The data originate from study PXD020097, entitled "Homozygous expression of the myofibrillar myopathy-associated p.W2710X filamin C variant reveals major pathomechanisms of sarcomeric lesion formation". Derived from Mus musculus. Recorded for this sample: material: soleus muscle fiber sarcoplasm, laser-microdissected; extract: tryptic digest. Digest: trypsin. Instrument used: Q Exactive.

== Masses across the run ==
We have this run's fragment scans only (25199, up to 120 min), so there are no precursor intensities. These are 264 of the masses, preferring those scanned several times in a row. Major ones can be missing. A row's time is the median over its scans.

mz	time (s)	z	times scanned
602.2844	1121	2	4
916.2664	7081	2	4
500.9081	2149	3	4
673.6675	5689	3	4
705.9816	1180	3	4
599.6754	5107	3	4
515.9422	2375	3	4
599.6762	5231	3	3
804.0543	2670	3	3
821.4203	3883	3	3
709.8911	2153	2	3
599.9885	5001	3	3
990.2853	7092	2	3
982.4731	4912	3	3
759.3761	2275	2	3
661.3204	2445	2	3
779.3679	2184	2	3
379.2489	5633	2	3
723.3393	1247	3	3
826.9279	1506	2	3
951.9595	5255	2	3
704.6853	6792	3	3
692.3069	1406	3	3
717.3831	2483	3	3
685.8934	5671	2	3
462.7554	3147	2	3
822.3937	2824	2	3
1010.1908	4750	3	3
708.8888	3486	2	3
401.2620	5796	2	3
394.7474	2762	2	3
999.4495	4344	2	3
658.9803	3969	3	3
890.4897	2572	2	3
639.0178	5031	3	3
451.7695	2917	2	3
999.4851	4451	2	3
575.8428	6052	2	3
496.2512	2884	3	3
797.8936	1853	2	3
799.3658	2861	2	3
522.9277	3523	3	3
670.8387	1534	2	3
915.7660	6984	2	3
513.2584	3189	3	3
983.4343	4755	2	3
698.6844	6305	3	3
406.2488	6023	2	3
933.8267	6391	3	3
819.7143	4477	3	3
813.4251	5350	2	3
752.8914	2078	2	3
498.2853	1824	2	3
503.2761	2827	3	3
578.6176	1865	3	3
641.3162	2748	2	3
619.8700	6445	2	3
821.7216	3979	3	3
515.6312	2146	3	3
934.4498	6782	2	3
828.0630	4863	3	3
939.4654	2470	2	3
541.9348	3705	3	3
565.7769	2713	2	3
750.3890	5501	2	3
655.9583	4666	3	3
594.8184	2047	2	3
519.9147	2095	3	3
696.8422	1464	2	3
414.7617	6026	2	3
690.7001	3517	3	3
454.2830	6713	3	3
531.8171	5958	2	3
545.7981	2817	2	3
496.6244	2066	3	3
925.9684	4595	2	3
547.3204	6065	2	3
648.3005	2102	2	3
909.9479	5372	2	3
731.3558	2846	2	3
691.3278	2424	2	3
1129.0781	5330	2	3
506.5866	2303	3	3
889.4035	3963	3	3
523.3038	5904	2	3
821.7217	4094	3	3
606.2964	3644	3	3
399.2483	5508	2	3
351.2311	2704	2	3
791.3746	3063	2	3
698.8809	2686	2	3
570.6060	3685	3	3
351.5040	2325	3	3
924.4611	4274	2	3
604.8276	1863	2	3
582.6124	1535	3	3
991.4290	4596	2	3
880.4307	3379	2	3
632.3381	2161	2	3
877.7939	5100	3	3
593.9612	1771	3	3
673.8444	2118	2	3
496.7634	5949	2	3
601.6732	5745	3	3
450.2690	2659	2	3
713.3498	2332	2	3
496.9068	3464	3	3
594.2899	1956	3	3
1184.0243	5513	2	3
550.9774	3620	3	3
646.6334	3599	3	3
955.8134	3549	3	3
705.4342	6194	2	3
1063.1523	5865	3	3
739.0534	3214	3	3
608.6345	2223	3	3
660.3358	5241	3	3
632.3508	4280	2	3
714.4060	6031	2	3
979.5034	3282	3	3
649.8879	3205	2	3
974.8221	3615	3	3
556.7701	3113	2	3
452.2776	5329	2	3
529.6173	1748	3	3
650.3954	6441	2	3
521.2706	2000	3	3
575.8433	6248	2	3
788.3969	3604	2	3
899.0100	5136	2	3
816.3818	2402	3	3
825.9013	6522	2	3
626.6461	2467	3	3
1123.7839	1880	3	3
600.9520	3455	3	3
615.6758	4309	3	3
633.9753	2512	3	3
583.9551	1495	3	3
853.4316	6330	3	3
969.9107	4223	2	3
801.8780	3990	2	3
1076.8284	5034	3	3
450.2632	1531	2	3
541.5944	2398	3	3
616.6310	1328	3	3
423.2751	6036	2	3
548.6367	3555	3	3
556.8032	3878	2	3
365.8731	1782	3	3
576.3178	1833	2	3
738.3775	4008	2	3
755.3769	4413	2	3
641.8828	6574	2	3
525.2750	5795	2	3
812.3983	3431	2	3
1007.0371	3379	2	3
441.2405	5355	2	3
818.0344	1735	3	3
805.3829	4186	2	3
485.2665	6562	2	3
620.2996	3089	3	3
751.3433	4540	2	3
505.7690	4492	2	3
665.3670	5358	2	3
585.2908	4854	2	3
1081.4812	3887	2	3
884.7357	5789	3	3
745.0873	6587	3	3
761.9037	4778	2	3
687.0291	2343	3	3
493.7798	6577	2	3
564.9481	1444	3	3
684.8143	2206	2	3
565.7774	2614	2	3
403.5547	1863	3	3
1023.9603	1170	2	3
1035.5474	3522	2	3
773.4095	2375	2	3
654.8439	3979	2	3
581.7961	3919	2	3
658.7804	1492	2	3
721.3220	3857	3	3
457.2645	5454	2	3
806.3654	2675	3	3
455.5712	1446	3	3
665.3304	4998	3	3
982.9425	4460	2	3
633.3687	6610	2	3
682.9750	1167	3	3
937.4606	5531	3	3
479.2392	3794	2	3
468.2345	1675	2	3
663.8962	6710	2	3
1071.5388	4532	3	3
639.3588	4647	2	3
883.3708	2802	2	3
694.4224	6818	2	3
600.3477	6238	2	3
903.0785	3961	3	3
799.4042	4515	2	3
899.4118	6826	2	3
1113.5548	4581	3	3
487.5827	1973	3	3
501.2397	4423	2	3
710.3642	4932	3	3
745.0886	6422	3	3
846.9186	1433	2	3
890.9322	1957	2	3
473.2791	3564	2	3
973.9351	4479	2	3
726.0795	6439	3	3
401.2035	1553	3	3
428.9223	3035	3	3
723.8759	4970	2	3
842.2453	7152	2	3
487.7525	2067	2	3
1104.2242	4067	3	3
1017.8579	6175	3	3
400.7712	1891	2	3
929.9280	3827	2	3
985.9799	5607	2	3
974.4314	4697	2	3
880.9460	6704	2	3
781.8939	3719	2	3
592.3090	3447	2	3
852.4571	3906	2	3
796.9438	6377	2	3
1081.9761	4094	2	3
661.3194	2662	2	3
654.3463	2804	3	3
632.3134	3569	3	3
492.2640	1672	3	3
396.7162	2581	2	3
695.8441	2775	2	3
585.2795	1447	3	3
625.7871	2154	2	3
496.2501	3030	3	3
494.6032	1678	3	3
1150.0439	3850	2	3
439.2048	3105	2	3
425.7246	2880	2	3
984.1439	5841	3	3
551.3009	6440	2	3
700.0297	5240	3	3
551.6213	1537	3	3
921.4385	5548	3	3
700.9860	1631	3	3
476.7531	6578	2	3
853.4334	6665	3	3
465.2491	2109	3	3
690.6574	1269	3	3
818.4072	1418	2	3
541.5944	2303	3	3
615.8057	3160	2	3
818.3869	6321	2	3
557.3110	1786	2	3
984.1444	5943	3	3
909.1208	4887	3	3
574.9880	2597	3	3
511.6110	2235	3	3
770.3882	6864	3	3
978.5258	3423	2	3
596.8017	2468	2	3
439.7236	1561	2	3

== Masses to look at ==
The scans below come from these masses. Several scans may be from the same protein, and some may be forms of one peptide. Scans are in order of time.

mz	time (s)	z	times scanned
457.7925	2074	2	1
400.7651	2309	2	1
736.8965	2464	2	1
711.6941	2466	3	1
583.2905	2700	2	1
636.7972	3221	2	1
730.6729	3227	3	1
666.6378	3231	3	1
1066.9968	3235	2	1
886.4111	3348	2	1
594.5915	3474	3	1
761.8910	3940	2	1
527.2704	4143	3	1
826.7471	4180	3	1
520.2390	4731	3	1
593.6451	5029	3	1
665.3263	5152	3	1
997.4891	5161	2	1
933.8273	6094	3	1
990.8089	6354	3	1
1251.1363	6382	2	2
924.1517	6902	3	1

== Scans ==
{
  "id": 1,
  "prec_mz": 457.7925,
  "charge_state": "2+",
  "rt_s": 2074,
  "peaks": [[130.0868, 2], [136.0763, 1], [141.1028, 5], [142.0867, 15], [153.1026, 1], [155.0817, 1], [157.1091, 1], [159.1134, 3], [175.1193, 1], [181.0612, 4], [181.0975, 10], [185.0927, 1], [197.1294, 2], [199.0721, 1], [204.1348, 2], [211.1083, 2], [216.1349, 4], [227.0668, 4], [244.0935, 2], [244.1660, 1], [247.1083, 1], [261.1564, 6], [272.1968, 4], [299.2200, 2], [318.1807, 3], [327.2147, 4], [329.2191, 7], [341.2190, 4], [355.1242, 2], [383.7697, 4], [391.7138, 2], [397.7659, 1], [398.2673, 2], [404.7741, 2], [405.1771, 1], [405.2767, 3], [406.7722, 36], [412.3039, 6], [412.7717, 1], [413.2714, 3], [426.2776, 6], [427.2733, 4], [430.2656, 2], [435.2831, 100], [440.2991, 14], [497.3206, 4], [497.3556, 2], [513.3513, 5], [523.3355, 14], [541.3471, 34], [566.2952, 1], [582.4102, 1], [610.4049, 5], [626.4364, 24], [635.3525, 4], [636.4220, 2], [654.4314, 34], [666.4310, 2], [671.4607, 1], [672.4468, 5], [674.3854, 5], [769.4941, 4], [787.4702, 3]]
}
Ranked matches: unassigned

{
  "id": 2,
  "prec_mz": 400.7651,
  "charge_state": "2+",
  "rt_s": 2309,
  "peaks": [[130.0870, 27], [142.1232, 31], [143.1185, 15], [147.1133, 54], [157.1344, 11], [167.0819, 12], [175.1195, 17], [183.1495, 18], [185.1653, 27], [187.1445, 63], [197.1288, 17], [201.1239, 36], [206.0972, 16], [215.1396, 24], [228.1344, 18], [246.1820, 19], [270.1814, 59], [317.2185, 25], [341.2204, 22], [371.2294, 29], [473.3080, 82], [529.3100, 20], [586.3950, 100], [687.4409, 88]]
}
Ranked matches:
1. LTIK(+27.99)AVK 0.90
Protein: Titin (Ttn, A2ASS6)
Fragment annotation: y(5) at 586.3950, y(6) at 687.4409, y(4) at 473.3080, a(2) at 187.1445, internal IK(+27.99) at 270.1814, y(1) at 147.1133, internal TIK(+27.99) at 371.2294, y(1)-17 at 130.0870, y(3) at 317.2185, b(2) at 215.1396, internal IK(+27.99)A at 341.2204, y(2) at 246.1820, internal K(+27.99)A at 228.1344, b(2)-18 at 197.1288

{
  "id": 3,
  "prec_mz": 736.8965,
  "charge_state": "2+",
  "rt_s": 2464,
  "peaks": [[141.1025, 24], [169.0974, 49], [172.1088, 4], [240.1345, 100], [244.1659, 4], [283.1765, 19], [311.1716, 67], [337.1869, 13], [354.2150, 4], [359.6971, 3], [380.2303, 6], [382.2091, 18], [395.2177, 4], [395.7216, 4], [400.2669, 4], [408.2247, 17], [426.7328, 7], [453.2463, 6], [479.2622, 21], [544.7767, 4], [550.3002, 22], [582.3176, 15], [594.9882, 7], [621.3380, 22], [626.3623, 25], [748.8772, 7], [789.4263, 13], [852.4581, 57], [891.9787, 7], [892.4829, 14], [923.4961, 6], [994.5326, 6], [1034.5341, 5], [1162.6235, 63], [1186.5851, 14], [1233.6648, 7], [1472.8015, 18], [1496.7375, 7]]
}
Ranked matches:
1. PAAAPAAAPEPERPK 0.99
Protein: Myosin light chain 3 (Myl3, P09542)
Fragment annotation: b(3) at 240.1345, b(4) at 311.1716, y(11) at 1162.6235, y(7) at 852.4581, b(2) at 169.0974, y(5) at 626.3623, a(2) at 141.1025, b(8) at 621.3380, b(7) at 550.3002, b(6) at 479.2622, a(4) at 283.1765, b(5) at 408.2247, y(7)^2 at 426.7328, y(12) at 1233.6648, y(9) at 994.5326, y(8) at 923.4961, y(8)-18^2 at 453.2463, a(5) at 380.2303, y(3) at 400.2669, y(2) at 244.1659

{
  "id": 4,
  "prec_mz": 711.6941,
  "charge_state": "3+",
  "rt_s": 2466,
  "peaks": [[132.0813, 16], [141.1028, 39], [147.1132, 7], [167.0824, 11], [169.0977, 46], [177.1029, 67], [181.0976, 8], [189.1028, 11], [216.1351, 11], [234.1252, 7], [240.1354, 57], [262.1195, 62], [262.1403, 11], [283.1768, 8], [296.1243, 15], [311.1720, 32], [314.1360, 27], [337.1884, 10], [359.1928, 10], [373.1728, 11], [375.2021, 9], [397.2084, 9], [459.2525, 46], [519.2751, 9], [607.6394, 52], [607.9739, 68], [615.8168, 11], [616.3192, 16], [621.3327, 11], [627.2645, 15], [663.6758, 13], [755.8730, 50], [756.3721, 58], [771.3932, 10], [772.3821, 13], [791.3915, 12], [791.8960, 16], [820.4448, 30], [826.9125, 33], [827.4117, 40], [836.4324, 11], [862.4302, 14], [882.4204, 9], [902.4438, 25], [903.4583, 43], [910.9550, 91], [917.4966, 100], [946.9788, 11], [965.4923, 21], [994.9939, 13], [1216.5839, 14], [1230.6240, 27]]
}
Ranked matches:
1. (+57.02)-FGLSKPSEPSEPTVTKEDK 0.60
2. other 0.40
Protein: Titin (Ttn, A2ASS6), if the peptide is right
Fragment annotation: y(8) at 917.4966, a(1) at 177.1029, b(2) at 262.1195, y(8)^2 at 459.2525, b(8) at 903.4583, y(7) at 820.4448, y(11) at 1230.6240, internal PSE at 314.1360, y(11)^2 isotope at 616.3192, internal PSEPSE at 627.2645, internal PSE-18 at 296.1243, b(11) at 1216.5839, y(14)^2 at 772.3821, y(2) at 262.1403, y(3)-18 at 373.1728, y(15)^2 at 836.4324, y(11)^2 at 615.8168, internal TKE at 359.1928, y(4) at 519.2751, b(3) at 375.2021, a(2) at 234.1252, y(1) at 147.1132

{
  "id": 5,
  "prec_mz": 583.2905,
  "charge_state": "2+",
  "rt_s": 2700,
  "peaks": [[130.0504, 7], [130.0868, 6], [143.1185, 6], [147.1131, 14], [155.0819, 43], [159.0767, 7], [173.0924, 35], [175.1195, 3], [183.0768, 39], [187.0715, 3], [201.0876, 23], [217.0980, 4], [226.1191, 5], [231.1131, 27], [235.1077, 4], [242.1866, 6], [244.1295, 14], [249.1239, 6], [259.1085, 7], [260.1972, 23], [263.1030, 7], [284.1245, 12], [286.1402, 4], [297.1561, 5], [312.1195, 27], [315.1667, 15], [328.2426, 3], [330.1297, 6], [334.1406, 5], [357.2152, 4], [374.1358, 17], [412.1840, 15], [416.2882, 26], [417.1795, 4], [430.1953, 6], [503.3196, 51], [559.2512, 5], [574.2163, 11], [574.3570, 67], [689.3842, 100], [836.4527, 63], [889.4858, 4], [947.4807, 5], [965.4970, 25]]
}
Ranked matches:
1. EAEFDASK(+27.99)IK 0.90
Protein: Myosin light chain 3 (Myl3, P09542)
Fragment annotation: y(6) at 689.3842, y(5) at 574.3570, y(7) at 836.4527, y(4) at 503.3196, b(2)-18 at 183.0768, a(2) at 173.0924, b(3)-18 at 312.1195, y(3) at 416.2882, y(8) at 965.4970, y(2) at 260.1972, b(2) at 201.0876, internal ASK(+27.99) at 315.1667, y(1) at 147.1131, internal SK(+27.99) at 244.1295, b(5)-18 at 574.2163, internal FD at 263.1030, internal AS at 159.0767, b(3) at 330.1297, internal DASK(+27.99) at 430.1953, y(2)-18 at 242.1866, y(1)-17 at 130.0868, internal ASK(+27.99)-18 at 297.1561, internal SK(+27.99)-18 at 226.1191, internal FDA at 334.1406, y(8)-18 at 947.4807, internal SK(+27.99)I at 357.2152, internal FD-28 at 235.1077, internal DA at 187.0715

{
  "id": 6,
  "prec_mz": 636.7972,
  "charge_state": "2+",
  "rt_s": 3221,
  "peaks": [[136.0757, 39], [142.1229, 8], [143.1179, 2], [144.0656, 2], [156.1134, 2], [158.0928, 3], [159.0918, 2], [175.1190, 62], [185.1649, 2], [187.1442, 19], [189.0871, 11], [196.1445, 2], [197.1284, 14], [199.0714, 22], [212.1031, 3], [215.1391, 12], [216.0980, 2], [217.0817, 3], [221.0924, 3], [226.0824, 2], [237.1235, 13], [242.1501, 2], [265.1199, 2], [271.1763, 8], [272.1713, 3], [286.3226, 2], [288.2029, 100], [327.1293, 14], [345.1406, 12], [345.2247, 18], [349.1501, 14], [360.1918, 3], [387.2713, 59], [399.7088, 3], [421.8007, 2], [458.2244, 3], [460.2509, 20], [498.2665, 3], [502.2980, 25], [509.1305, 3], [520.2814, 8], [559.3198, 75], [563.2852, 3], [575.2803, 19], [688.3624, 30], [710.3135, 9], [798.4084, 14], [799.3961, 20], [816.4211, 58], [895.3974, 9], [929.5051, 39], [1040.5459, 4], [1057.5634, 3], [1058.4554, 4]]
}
Ranked matches:
1. ITYGQC(+47.98)GDVLR 0.90
Protein: Myosin light chain 3 (Myl3, P09542) (or a close relative)
Fragment annotation: y(2) at 288.2029, y(5) at 559.3198, y(1) at 175.1190, y(3) at 387.2713, Imm-Y at 136.0757, y(4) at 502.2980, a(2) at 187.1442, internal YGQ at 349.1501, b(2)-18 at 197.1284, internal TY-28 at 237.1235, b(2) at 215.1391, y(6) at 710.3135, y(8) at 895.3974, y(2)-17 at 271.1763, y(9) at 1058.4554, b(3)-18 at 360.1918, b(5) at 563.2852, internal YG at 221.0924, y(1)-17 at 158.0928, internal TY at 265.1199

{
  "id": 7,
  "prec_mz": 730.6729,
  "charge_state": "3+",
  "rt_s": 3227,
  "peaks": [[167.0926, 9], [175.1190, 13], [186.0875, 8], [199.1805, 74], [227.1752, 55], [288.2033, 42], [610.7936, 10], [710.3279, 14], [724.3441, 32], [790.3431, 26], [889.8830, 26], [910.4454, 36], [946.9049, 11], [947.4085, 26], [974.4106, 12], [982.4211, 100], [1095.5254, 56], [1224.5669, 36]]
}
Ranked matches:
1. LLANAEC(+57.02)H(+57.02)EGQSVC(+57.02)FEIR 0.60
2. LLANAE(+57.02)C(+57.02)HEGQSVC(+57.02)FEIR 0.15
3. other 0.25
Positional isomers that this scan does not fully resolve.
Protein: Titin (Ttn, A2ASS6), if the peptide is right
Fragment annotation under the best match: y(16)^2 at 982.4211, a(2) at 199.1805, y(9) at 1095.5254, b(2) at 227.1752, y(2) at 288.2033, y(7) at 910.4454, y(10) at 1224.5669, y(5) at 724.3441, y(14)^2 at 889.8830, y(1) at 175.1190, y(15)^2 at 946.9049, internal AN at 186.0875

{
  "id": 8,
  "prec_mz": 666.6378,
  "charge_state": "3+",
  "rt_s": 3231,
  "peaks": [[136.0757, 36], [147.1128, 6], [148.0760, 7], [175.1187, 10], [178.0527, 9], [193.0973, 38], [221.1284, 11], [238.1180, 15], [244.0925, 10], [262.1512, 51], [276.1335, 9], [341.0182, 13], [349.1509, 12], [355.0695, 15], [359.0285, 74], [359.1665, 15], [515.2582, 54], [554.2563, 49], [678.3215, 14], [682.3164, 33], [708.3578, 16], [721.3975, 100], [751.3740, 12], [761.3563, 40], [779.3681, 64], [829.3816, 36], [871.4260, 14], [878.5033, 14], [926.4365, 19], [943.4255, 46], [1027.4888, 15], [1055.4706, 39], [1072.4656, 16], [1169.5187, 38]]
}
Ranked matches:
1. RSDK(+27.99)YTFENFQYESR 0.90
Protein: Myozenin-2 (Myoz2, Q9JJW5)
Fragment annotation: b(6) at 779.3681, b(4) at 515.2582, y(2) at 262.1512, y(4) at 554.2563, y(7) at 943.4255, b(6)-18 at 761.3563, b(8) at 1055.4706, b(9) at 1169.5187, Imm-Y at 136.0757, y(6) at 829.3816, y(5) at 682.3164, b(7) at 926.4365, y(8) at 1072.4656, b(3) at 359.1665, a(8) at 1027.4888, b(5) at 678.3215, a(6) at 751.3740, internal EN at 244.0925, y(1) at 175.1187, internal FQ at 276.1335

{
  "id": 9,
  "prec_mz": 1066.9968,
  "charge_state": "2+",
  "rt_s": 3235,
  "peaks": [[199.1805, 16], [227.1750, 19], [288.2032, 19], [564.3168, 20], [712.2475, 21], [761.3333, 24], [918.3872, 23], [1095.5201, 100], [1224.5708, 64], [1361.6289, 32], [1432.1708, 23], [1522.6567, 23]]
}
Ranked matches:
1. LLANAEC(+57.02)HEGQSVC(+57.02)FEIR 0.90
Protein: Titin (Ttn, A2ASS6)
Fragment annotation: y(9) at 1095.5201, y(10) at 1224.5708, y(11) at 1361.6289, y(12)^2 at 761.3333, y(15)^2 at 918.3872, y(4) at 564.3168, b(2) at 227.1750, y(2) at 288.2032, a(2) at 199.1805

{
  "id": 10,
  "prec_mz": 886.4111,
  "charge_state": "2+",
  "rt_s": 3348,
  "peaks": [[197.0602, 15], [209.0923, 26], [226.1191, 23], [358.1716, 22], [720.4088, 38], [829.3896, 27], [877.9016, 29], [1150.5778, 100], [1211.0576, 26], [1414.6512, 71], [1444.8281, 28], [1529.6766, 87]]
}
Ranked matches:
1. NKDT(+27.99)GTYEDFVEGLR 0.20
2. NKDTGT(+27.99)YEDFVEGLR 0.20
3. other 0.60
Positional isomers that this scan does not fully resolve.
Protein: Myosin light chain 3 (Myl3, P09542), if the peptide is right
Fragment annotation under the best match: y(13) at 1529.6766, y(12) at 1414.6512, y(6) at 720.4088, p-17^2 at 877.9016, y(14)^2 at 829.3896, b(2)-17 at 226.1191, b(3) at 358.1716

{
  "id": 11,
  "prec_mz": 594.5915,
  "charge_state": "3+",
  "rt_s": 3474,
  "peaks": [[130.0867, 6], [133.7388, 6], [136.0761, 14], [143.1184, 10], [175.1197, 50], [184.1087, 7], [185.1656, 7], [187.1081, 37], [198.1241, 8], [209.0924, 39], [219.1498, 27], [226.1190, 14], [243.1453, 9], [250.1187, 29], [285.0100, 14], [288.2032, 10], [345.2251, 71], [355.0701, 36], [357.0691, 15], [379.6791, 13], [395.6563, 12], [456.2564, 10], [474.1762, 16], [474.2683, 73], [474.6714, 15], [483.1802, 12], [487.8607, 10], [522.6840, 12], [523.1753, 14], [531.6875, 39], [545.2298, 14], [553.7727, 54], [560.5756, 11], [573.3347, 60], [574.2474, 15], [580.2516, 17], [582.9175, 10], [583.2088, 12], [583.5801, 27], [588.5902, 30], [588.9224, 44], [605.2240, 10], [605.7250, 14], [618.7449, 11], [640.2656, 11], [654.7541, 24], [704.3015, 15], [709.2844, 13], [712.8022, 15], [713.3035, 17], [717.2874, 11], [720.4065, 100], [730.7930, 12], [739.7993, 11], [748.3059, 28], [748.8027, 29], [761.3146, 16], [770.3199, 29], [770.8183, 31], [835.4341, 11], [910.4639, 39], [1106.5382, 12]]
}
Ranked matches:
1. NKDTGTYEDFVEGLR with a calcium ion in place of two protons (+37.947 Da) (unlocalised) 0.90
Protein: Myosin light chain 3 (Myl3, P09542)
Fragment annotation: y(6) at 720.4065, y(4) at 474.2683, y(3) at 345.2251, y(5) at 573.3347, y(1) at 175.1197, p-17^3 at 588.9224, b(9)^2 at 531.6875, y(13)^2 isotope at 770.8183, p-18^3 at 588.5902, y(13)^2 at 770.3199, b(11)^2 at 654.7541, y(12)^2 isotope at 713.3035, b(8)^2 at 474.1762, y(13)-18^2 at 761.3146, y(9)-18^2 at 574.2474, y(12)^2 at 712.8022, b(9)-17^2 at 523.1753, b(2)-17 at 226.1190, Imm-Y at 136.0761, b(10)^2 isotope at 605.7250, b(9)-18^2 at 522.6840, y(7) at 835.4341, y(4)-18 at 456.2564, b(10)^2 at 605.2240, y(2) at 288.2032, b(2) at 243.1453

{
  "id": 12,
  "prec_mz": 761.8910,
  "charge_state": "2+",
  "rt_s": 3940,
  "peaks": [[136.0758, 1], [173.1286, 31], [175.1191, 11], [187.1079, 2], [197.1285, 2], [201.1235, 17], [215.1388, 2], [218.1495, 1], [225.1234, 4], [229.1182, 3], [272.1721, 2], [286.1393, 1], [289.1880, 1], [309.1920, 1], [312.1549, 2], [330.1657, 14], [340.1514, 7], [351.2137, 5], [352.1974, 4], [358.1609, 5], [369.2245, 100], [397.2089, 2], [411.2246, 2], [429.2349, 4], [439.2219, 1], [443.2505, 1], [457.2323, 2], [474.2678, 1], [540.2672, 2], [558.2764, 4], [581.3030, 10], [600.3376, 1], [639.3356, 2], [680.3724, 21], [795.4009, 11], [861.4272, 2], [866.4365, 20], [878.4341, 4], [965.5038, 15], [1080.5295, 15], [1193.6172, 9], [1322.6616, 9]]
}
Ranked matches:
1. TVELDVADVPDPPR 0.99
Protein: Titin (Ttn, A2ASS6)
Fragment annotation: y(3) at 369.2245, a(2) at 173.1286, y(6) at 680.3724, y(8) at 866.4365, b(2) at 201.1235, y(10) at 1080.5295, y(9) at 965.5038, b(3) at 330.1657, y(1) at 175.1191, y(7) at 795.4009, y(5) at 581.3030, y(11) at 1193.6172, y(12) at 1322.6616, internal ELD-18 at 340.1514, internal ELD at 358.1609, y(3)-18 at 351.2137, y(3)-17 at 352.1974, b(5) at 558.2764, internal VE at 229.1182, internal VELD at 457.2323, b(3)-18 at 312.1549, b(5)-18 at 540.2672, b(6)-18 at 639.3356, y(2) at 272.1721, internal VP at 197.1285, internal DVA at 286.1393, b(4) at 443.2505

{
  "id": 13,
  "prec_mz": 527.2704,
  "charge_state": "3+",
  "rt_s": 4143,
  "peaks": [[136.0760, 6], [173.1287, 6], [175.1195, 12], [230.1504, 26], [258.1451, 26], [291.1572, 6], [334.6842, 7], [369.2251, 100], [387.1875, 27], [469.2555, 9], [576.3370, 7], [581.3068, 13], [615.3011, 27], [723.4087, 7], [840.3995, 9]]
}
Ranked matches:
1. (+57.02)-TVELDVADVPDPPR 0.40
2. other 0.60
Protein: Titin (Ttn, A2ASS6), if the peptide is right
Fragment annotation: y(3) at 369.2251, b(3) at 387.1875, b(5) at 615.3011, a(2) at 230.1504, b(2) at 258.1451, y(5) at 581.3068, y(1) at 175.1195, y(5)^2 at 291.1572

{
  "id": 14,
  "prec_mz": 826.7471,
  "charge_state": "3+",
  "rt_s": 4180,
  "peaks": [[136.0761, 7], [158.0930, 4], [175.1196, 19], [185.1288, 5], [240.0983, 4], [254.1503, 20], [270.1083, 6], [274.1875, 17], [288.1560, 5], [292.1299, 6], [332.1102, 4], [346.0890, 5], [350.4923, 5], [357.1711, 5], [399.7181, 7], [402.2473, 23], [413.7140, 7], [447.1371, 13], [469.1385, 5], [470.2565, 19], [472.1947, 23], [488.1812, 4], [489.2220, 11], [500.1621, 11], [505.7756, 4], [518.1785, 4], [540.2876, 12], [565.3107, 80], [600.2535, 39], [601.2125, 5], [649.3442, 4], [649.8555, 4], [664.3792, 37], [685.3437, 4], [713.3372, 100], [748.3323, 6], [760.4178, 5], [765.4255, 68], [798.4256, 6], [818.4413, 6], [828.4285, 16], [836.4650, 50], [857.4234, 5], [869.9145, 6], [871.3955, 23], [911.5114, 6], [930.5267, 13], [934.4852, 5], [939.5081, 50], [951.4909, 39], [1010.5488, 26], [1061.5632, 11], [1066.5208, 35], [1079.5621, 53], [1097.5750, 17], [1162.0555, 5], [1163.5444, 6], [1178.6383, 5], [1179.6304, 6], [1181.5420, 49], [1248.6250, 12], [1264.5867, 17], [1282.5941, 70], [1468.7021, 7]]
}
Ranked matches:
1. (+57.02)-GGYHQLIIASVTDDDATVYQVR 0.35
2. GGYH(+57.02)QLIIASVTDDDATVYQVR 0.35
3. other 0.30
Positional isomers that this scan does not fully resolve.
Protein: Titin (Ttn, A2ASS6), if the peptide is right
Fragment annotation under the best match: b(6) at 713.3372, y(4) at 565.3107, y(11) at 1282.5941, y(6) at 765.4255, b(10)-18 at 1079.5621, y(7) at 836.4650, b(8) at 939.5081, y(10) at 1181.5420, b(5) at 600.2535, y(8) at 951.4909, y(5) at 664.3792, y(9) at 1066.5208, b(9) at 1010.5488, b(4) at 472.1947, y(3) at 402.2473, b(8)^2 at 470.2565, y(1) at 175.1196, y(11)-18 at 1264.5867, b(10) at 1097.5750, y(2) at 274.1875, internal TDDD at 447.1371, b(10)-18^2 at 540.2876, Imm-Y at 136.0761, b(7)^2 at 413.7140, y(13) at 1468.7021, a(8) at 911.5114, y(10)-18 at 1163.5444, internal YQ at 292.1299, b(11)-18 at 1178.6383, b(6)^2 at 357.1711, internal DDD at 346.0890, internal IA at 185.1288, internal SVT at 288.1560, internal TDD at 332.1102, y(1)-17 at 158.0930, a(6) at 685.3437, b(12)^2 at 649.3442, b(9)^2 at 505.7756

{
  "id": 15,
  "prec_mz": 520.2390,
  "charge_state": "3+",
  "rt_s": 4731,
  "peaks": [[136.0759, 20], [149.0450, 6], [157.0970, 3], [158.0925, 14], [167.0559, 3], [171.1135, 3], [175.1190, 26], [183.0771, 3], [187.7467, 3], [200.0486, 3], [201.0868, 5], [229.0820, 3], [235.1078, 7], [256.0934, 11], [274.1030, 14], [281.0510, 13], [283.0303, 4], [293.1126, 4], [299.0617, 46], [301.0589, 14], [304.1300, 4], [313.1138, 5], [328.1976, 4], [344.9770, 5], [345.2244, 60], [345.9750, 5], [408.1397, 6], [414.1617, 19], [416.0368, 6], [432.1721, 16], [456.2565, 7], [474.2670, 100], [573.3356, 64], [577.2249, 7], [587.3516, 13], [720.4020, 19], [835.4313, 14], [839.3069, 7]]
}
Relative to scan 11, this peptide measures about 223.06 Da lighter. Recurring here: scan 11's y(1), y(3), y(4), y(5), y(6) and y(7).
Ranked matches:
1. (+57.02)-DTGTYEDFVEGLR 0.70
2. other 0.30
Protein: Myosin light chain 3 (Myl3, P09542), if the peptide is right
Fragment annotation: y(4) at 474.2670, y(5) at 573.3356, y(3) at 345.2244, y(1) at 175.1190, Imm-Y at 136.0759, b(4)-18 at 414.1617, y(6) at 720.4020, b(4) at 432.1721, y(7) at 835.4313, y(1)-17 at 158.0925, b(2) at 274.1030, b(2)-18 at 256.0934, y(4)-18 at 456.2565, b(7) at 839.3069, b(5)-18 at 577.2249, internal YED at 408.1397, b(3)-18 at 313.1138, internal YE at 293.1126, y(3)-17 at 328.1976, internal GL at 171.1135

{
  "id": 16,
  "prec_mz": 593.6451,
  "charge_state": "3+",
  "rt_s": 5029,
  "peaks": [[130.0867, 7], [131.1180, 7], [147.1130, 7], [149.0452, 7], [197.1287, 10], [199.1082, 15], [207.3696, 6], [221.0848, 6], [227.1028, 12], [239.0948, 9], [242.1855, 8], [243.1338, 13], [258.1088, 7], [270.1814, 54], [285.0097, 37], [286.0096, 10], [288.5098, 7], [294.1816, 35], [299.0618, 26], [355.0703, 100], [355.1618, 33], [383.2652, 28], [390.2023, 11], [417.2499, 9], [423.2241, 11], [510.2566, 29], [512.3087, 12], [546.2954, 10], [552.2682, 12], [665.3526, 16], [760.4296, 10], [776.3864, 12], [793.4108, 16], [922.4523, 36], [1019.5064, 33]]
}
Ranked matches:
1. IK(+27.99)IEFTPEQIEEFK 0.65
2. (+27.99)-IKIEFTPEQIEEFK 0.20
Positional isomers that this scan does not fully resolve.
Protein: Myosin light chain 3 (Myl3, P09542)
Fragment annotation under the best match: b(2) at 270.1814, y(7) at 922.4523, y(2) at 294.1816, internal PEQ at 355.1618, y(8) at 1019.5064, y(8)^2 at 510.2566, b(3) at 383.2652, y(6) at 793.4108, y(5) at 665.3526, internal TP at 199.1082, internal IE at 243.1338, internal PE at 227.1028, y(4) at 552.2682, y(6)-17 at 776.3864, b(4) at 512.3087, internal IEF at 390.2023, y(3) at 423.2241, internal K(+27.99)IEF at 546.2954, b(6) at 760.4296, a(2) at 242.1855, internal EQ at 258.1088, y(1)-17 at 130.0867, y(1) at 147.1130

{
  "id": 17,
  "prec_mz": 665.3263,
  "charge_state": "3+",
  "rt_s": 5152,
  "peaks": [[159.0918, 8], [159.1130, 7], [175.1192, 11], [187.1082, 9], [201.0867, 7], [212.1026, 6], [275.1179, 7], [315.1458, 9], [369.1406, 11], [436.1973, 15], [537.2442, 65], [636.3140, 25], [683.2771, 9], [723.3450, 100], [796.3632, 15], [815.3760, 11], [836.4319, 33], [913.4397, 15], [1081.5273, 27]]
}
Ranked matches:
1. EGAEWQLVSSAISVTTC(+57.02)R 0.90
Protein: Titin (Ttn, A2ASS6)
Fragment annotation: y(6) at 723.3450, y(4) at 537.2442, y(7) at 836.4319, y(10) at 1081.5273, y(5) at 636.3140, b(7)-18 at 796.3632, b(8) at 913.4397, y(3) at 436.1973, b(4)-18 at 369.1406, y(1) at 175.1192, b(6)-18 at 683.2771, internal WQ at 315.1458, internal VS at 187.1082, Imm-W at 159.0918, internal VS-28 at 159.1130, internal AE at 201.0867

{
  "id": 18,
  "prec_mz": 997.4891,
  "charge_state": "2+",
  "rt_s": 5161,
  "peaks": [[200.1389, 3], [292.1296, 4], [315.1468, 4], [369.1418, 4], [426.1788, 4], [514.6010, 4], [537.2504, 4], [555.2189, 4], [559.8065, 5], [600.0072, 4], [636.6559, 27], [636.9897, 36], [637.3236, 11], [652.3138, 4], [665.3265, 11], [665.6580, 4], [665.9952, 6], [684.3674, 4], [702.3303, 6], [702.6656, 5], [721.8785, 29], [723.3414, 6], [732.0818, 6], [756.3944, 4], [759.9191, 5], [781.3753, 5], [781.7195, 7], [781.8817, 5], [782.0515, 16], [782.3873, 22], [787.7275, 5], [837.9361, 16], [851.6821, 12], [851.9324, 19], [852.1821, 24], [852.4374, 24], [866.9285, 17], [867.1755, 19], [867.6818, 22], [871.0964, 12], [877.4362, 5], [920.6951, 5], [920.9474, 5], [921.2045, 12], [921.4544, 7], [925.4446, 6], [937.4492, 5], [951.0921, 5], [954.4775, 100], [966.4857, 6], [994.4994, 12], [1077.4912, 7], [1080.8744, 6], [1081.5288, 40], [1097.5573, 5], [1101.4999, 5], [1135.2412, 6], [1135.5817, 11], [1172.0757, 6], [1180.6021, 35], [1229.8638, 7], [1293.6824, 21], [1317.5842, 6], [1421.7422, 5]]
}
The same neutral mass as scan 17, at another charge and at about the same time. Shared peaks include scan 17's y(4), y(6) and y(10).
Ranked matches:
1. EGAEWQLVSSAISVTTC(+57.02)R 0.90
Protein: Titin (Ttn, A2ASS6)
Fragment annotation: y(10) at 1081.5288, y(11) at 1180.6021, y(12) at 1293.6824, y(9) at 994.4994, y(6) at 723.3414, y(13) at 1421.7422, b(5)-18 at 555.2189, y(4) at 537.2504, b(4)-18 at 369.1418

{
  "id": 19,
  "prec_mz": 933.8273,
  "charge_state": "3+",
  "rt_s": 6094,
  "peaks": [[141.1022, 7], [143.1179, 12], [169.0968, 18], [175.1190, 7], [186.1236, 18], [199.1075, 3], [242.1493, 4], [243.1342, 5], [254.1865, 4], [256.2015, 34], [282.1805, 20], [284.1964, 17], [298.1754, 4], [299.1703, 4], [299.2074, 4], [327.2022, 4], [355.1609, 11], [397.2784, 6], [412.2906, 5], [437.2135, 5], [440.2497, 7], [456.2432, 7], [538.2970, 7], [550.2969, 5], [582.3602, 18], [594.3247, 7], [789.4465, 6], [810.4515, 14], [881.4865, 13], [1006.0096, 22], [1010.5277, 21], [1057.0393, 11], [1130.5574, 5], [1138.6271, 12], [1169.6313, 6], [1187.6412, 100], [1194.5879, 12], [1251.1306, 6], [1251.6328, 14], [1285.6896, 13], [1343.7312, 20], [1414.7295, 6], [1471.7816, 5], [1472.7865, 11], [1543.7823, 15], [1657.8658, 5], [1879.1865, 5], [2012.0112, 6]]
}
Ranked matches:
1. (+57.02)-IKIEFTPEQIEEFKEAFLLFDR 0.65
2. IK(+57.02)IEFTPEQIEEFKEAFLLFDR 0.10
3. other 0.25
Positional isomers that this scan does not fully resolve.
Protein: Myosin light chain 3 (Myl3, P09542), if the peptide is right
Fragment annotation under the best match: y(16)^2 at 1006.0096, y(8) at 1010.5277, b(2)-17 at 282.1805, y(12) at 1543.7823, y(20)^2 isotope at 1251.6328, y(6) at 810.4515, y(10) at 1285.6896, y(7) at 881.4865, y(9) at 1138.6271, y(19)^2 at 1194.5879, a(1) at 143.1179, internal PEQ at 355.1609, b(2)-18^2 at 141.1022, y(1) at 175.1190, y(11) at 1414.7295, y(20)^2 at 1251.1306, b(6) at 789.4465, y(3) at 437.2135, y(4) at 550.2969, b(3) at 412.2906, b(2) at 299.2074

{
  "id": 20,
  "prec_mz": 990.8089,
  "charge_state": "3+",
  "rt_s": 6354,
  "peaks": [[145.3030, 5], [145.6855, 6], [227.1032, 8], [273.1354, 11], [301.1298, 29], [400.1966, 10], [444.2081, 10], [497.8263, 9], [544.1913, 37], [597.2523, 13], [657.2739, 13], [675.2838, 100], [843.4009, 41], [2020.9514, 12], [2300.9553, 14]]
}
Ranked matches:
1. (+57.02)-GWVSENIPVVITTEPTEDATVPESDDL 0.35
2. other 0.65
Protein: Myozenin-2 (Myoz2, Q9JJW5), if the peptide is right
Fragment annotation: y(6) at 675.2838, b(7) at 843.4009, internal PESDD at 544.1913, b(2) at 301.1298, y(6)-18 at 657.2739, a(2) at 273.1354, internal SENI at 444.2081, b(3) at 400.1966, internal EP at 227.1032

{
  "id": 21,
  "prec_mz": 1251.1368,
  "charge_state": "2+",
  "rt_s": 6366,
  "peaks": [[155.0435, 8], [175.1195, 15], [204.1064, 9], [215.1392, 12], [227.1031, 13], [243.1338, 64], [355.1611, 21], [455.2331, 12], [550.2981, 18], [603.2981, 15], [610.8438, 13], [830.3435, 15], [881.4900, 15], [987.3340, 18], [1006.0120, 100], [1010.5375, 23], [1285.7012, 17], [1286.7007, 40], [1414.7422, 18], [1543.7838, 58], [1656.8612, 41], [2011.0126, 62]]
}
Ranked matches:
1. IEFTPEQIEEFKEAFLLFDR 0.99
Protein: Myosin light chain 3 (Myl3, P09542)
Fragment annotation: y(16)^2 at 1006.0120, b(2) at 243.1338, y(16) at 2011.0126, y(12) at 1543.7838, y(13) at 1656.8612, y(8) at 1010.5375, internal PEQ at 355.1611, y(4) at 550.2981, y(11) at 1414.7422, y(10) at 1285.7012, y(7) at 881.4900, y(1) at 175.1195, internal PE at 227.1031, a(2) at 215.1392

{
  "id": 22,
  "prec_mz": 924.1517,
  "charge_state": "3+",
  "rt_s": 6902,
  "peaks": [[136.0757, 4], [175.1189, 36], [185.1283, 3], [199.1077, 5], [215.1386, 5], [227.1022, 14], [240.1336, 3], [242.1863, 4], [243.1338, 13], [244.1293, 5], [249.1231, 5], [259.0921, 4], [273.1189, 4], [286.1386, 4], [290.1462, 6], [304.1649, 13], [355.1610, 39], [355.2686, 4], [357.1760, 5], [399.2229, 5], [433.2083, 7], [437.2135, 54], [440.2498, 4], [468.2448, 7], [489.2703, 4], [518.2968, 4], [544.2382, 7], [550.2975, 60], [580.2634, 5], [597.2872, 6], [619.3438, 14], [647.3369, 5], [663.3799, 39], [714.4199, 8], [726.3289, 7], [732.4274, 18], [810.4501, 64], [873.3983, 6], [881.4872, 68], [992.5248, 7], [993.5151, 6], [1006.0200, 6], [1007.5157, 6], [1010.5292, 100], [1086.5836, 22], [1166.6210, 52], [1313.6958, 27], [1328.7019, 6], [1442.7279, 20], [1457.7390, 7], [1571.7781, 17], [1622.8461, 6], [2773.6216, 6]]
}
Compared with scan 21, the neutral mass is about 269.17 Da heavier. The peaks in common include scan 21's y(1), y(4), y(7) and y(8).
Ranked matches:
1. IKIEFTPEQIEEFK(+27.99)EAFLLFDR 0.90
Protein: Myosin light chain 3 (Myl3, P09542)
Fragment annotation: y(8) at 1010.5292, y(7) at 881.4872, y(6) at 810.4501, y(4) at 550.2975, y(3) at 437.2135, y(9) at 1166.6210, y(5) at 663.3799, internal PEQ at 355.1610, y(1) at 175.1189, y(10) at 1313.6958, b(9) at 1086.5836, y(11) at 1442.7279, b(6) at 732.4274, y(12) at 1571.7781, internal PE at 227.1022, internal FK(+27.99) at 304.1649, internal IE at 243.1338, b(6)-18 at 714.4199, internal PEQIEE at 726.3289, internal EFK(+27.99) at 433.2083, internal PEQI at 468.2448, y(8)-18 at 992.5248, b(12) at 1457.7390, b(11) at 1328.7019, y(2) at 290.1462, internal PEQIE at 597.2872, internal TP at 199.1077, internal IE-28 at 215.1386, internal K(+27.99)EA at 357.1760, internal FT at 249.1231, internal EE at 259.0921, internal KIEF at 518.2968, internal LLFD at 489.2703, b(3) at 355.2686, y(2)-17 at 273.1189, b(2) at 242.1863, internal K(+27.99)E at 286.1386

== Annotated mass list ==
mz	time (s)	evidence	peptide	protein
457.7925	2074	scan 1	unknown	-
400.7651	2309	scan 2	LTIK(+27.99)AVK	Ttn
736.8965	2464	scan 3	PAAAPAAAPEPERPK	Myl3
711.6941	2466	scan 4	(+57.02)-FGLSKPSEPSEPTVTKEDK (uncertain)	Ttn, if the peptide is right
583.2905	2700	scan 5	EAEFDASK(+27.99)IK	Myl3
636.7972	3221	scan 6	ITYGQC(+47.98)GDVLR	Myl3 (or a close relative)
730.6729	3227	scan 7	LLANAEC(+57.02)H(+57.02)EGQSVC(+57.02)FEIR (uncertain)	Ttn, if the peptide is right
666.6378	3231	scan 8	RSDK(+27.99)YTFENFQYESR	Myoz2
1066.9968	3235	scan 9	LLANAEC(+57.02)HEGQSVC(+57.02)FEIR	Ttn
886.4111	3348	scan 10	NKDT(+27.99)GTYEDFVEGLR (only a guess)	Myl3, if the peptide is right
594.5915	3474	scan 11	NKDTGTYEDFVEGLR + a calcium ion in place of two protons (+37.947 Da) (site open)	Myl3
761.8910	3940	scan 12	TVELDVADVPDPPR	Ttn
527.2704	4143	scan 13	(+57.02)-TVELDVADVPDPPR (only a guess)	Ttn, if the peptide is right
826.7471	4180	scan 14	(+57.02)-GGYHQLIIASVTDDDATVYQVR (only a guess)	Ttn, if the peptide is right
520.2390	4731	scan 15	(+57.02)-DTGTYEDFVEGLR (uncertain)	Myl3, if the peptide is right
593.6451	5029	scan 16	IK(+27.99)IEFTPEQIEEFK (site uncertain)	Myl3
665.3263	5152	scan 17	EGAEWQLVSSAISVTTC(+57.02)R	Ttn
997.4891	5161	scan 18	EGAEWQLVSSAISVTTC(+57.02)R	Ttn
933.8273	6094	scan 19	(+57.02)-IKIEFTPEQIEEFKEAFLLFDR (uncertain)	Myl3, if the peptide is right
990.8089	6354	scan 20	(+57.02)-GWVSENIPVVITTEPTEDATVPESDDL (only a guess)	Myoz2, if the peptide is right
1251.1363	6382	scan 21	IEFTPEQIEEFKEAFLLFDR	Myl3
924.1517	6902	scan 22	IKIEFTPEQIEEFK(+27.99)EAFLLFDR	Myl3

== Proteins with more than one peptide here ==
- Scans 2, 9, 12, 17 and 18: 4 peptides of Titin (Ttn, A2ASS6). These scans cover residues 32556-32573, 32902-32915, 33588-33605 and 34728-34734 of its 35213 residues. Scans 4, 7, 13 and 14 may belong here too.
- Scans 3, 5, 6, 11, 16, 21 and 22: 7 peptides of Myosin light chain 3 (Myl3, P09542). These scans cover residues 28-72, 80-90 and 133-147 of its 204 residues. 1 of the peptides could also come from a close relative. Scans 10, 15 and 19 may belong here too.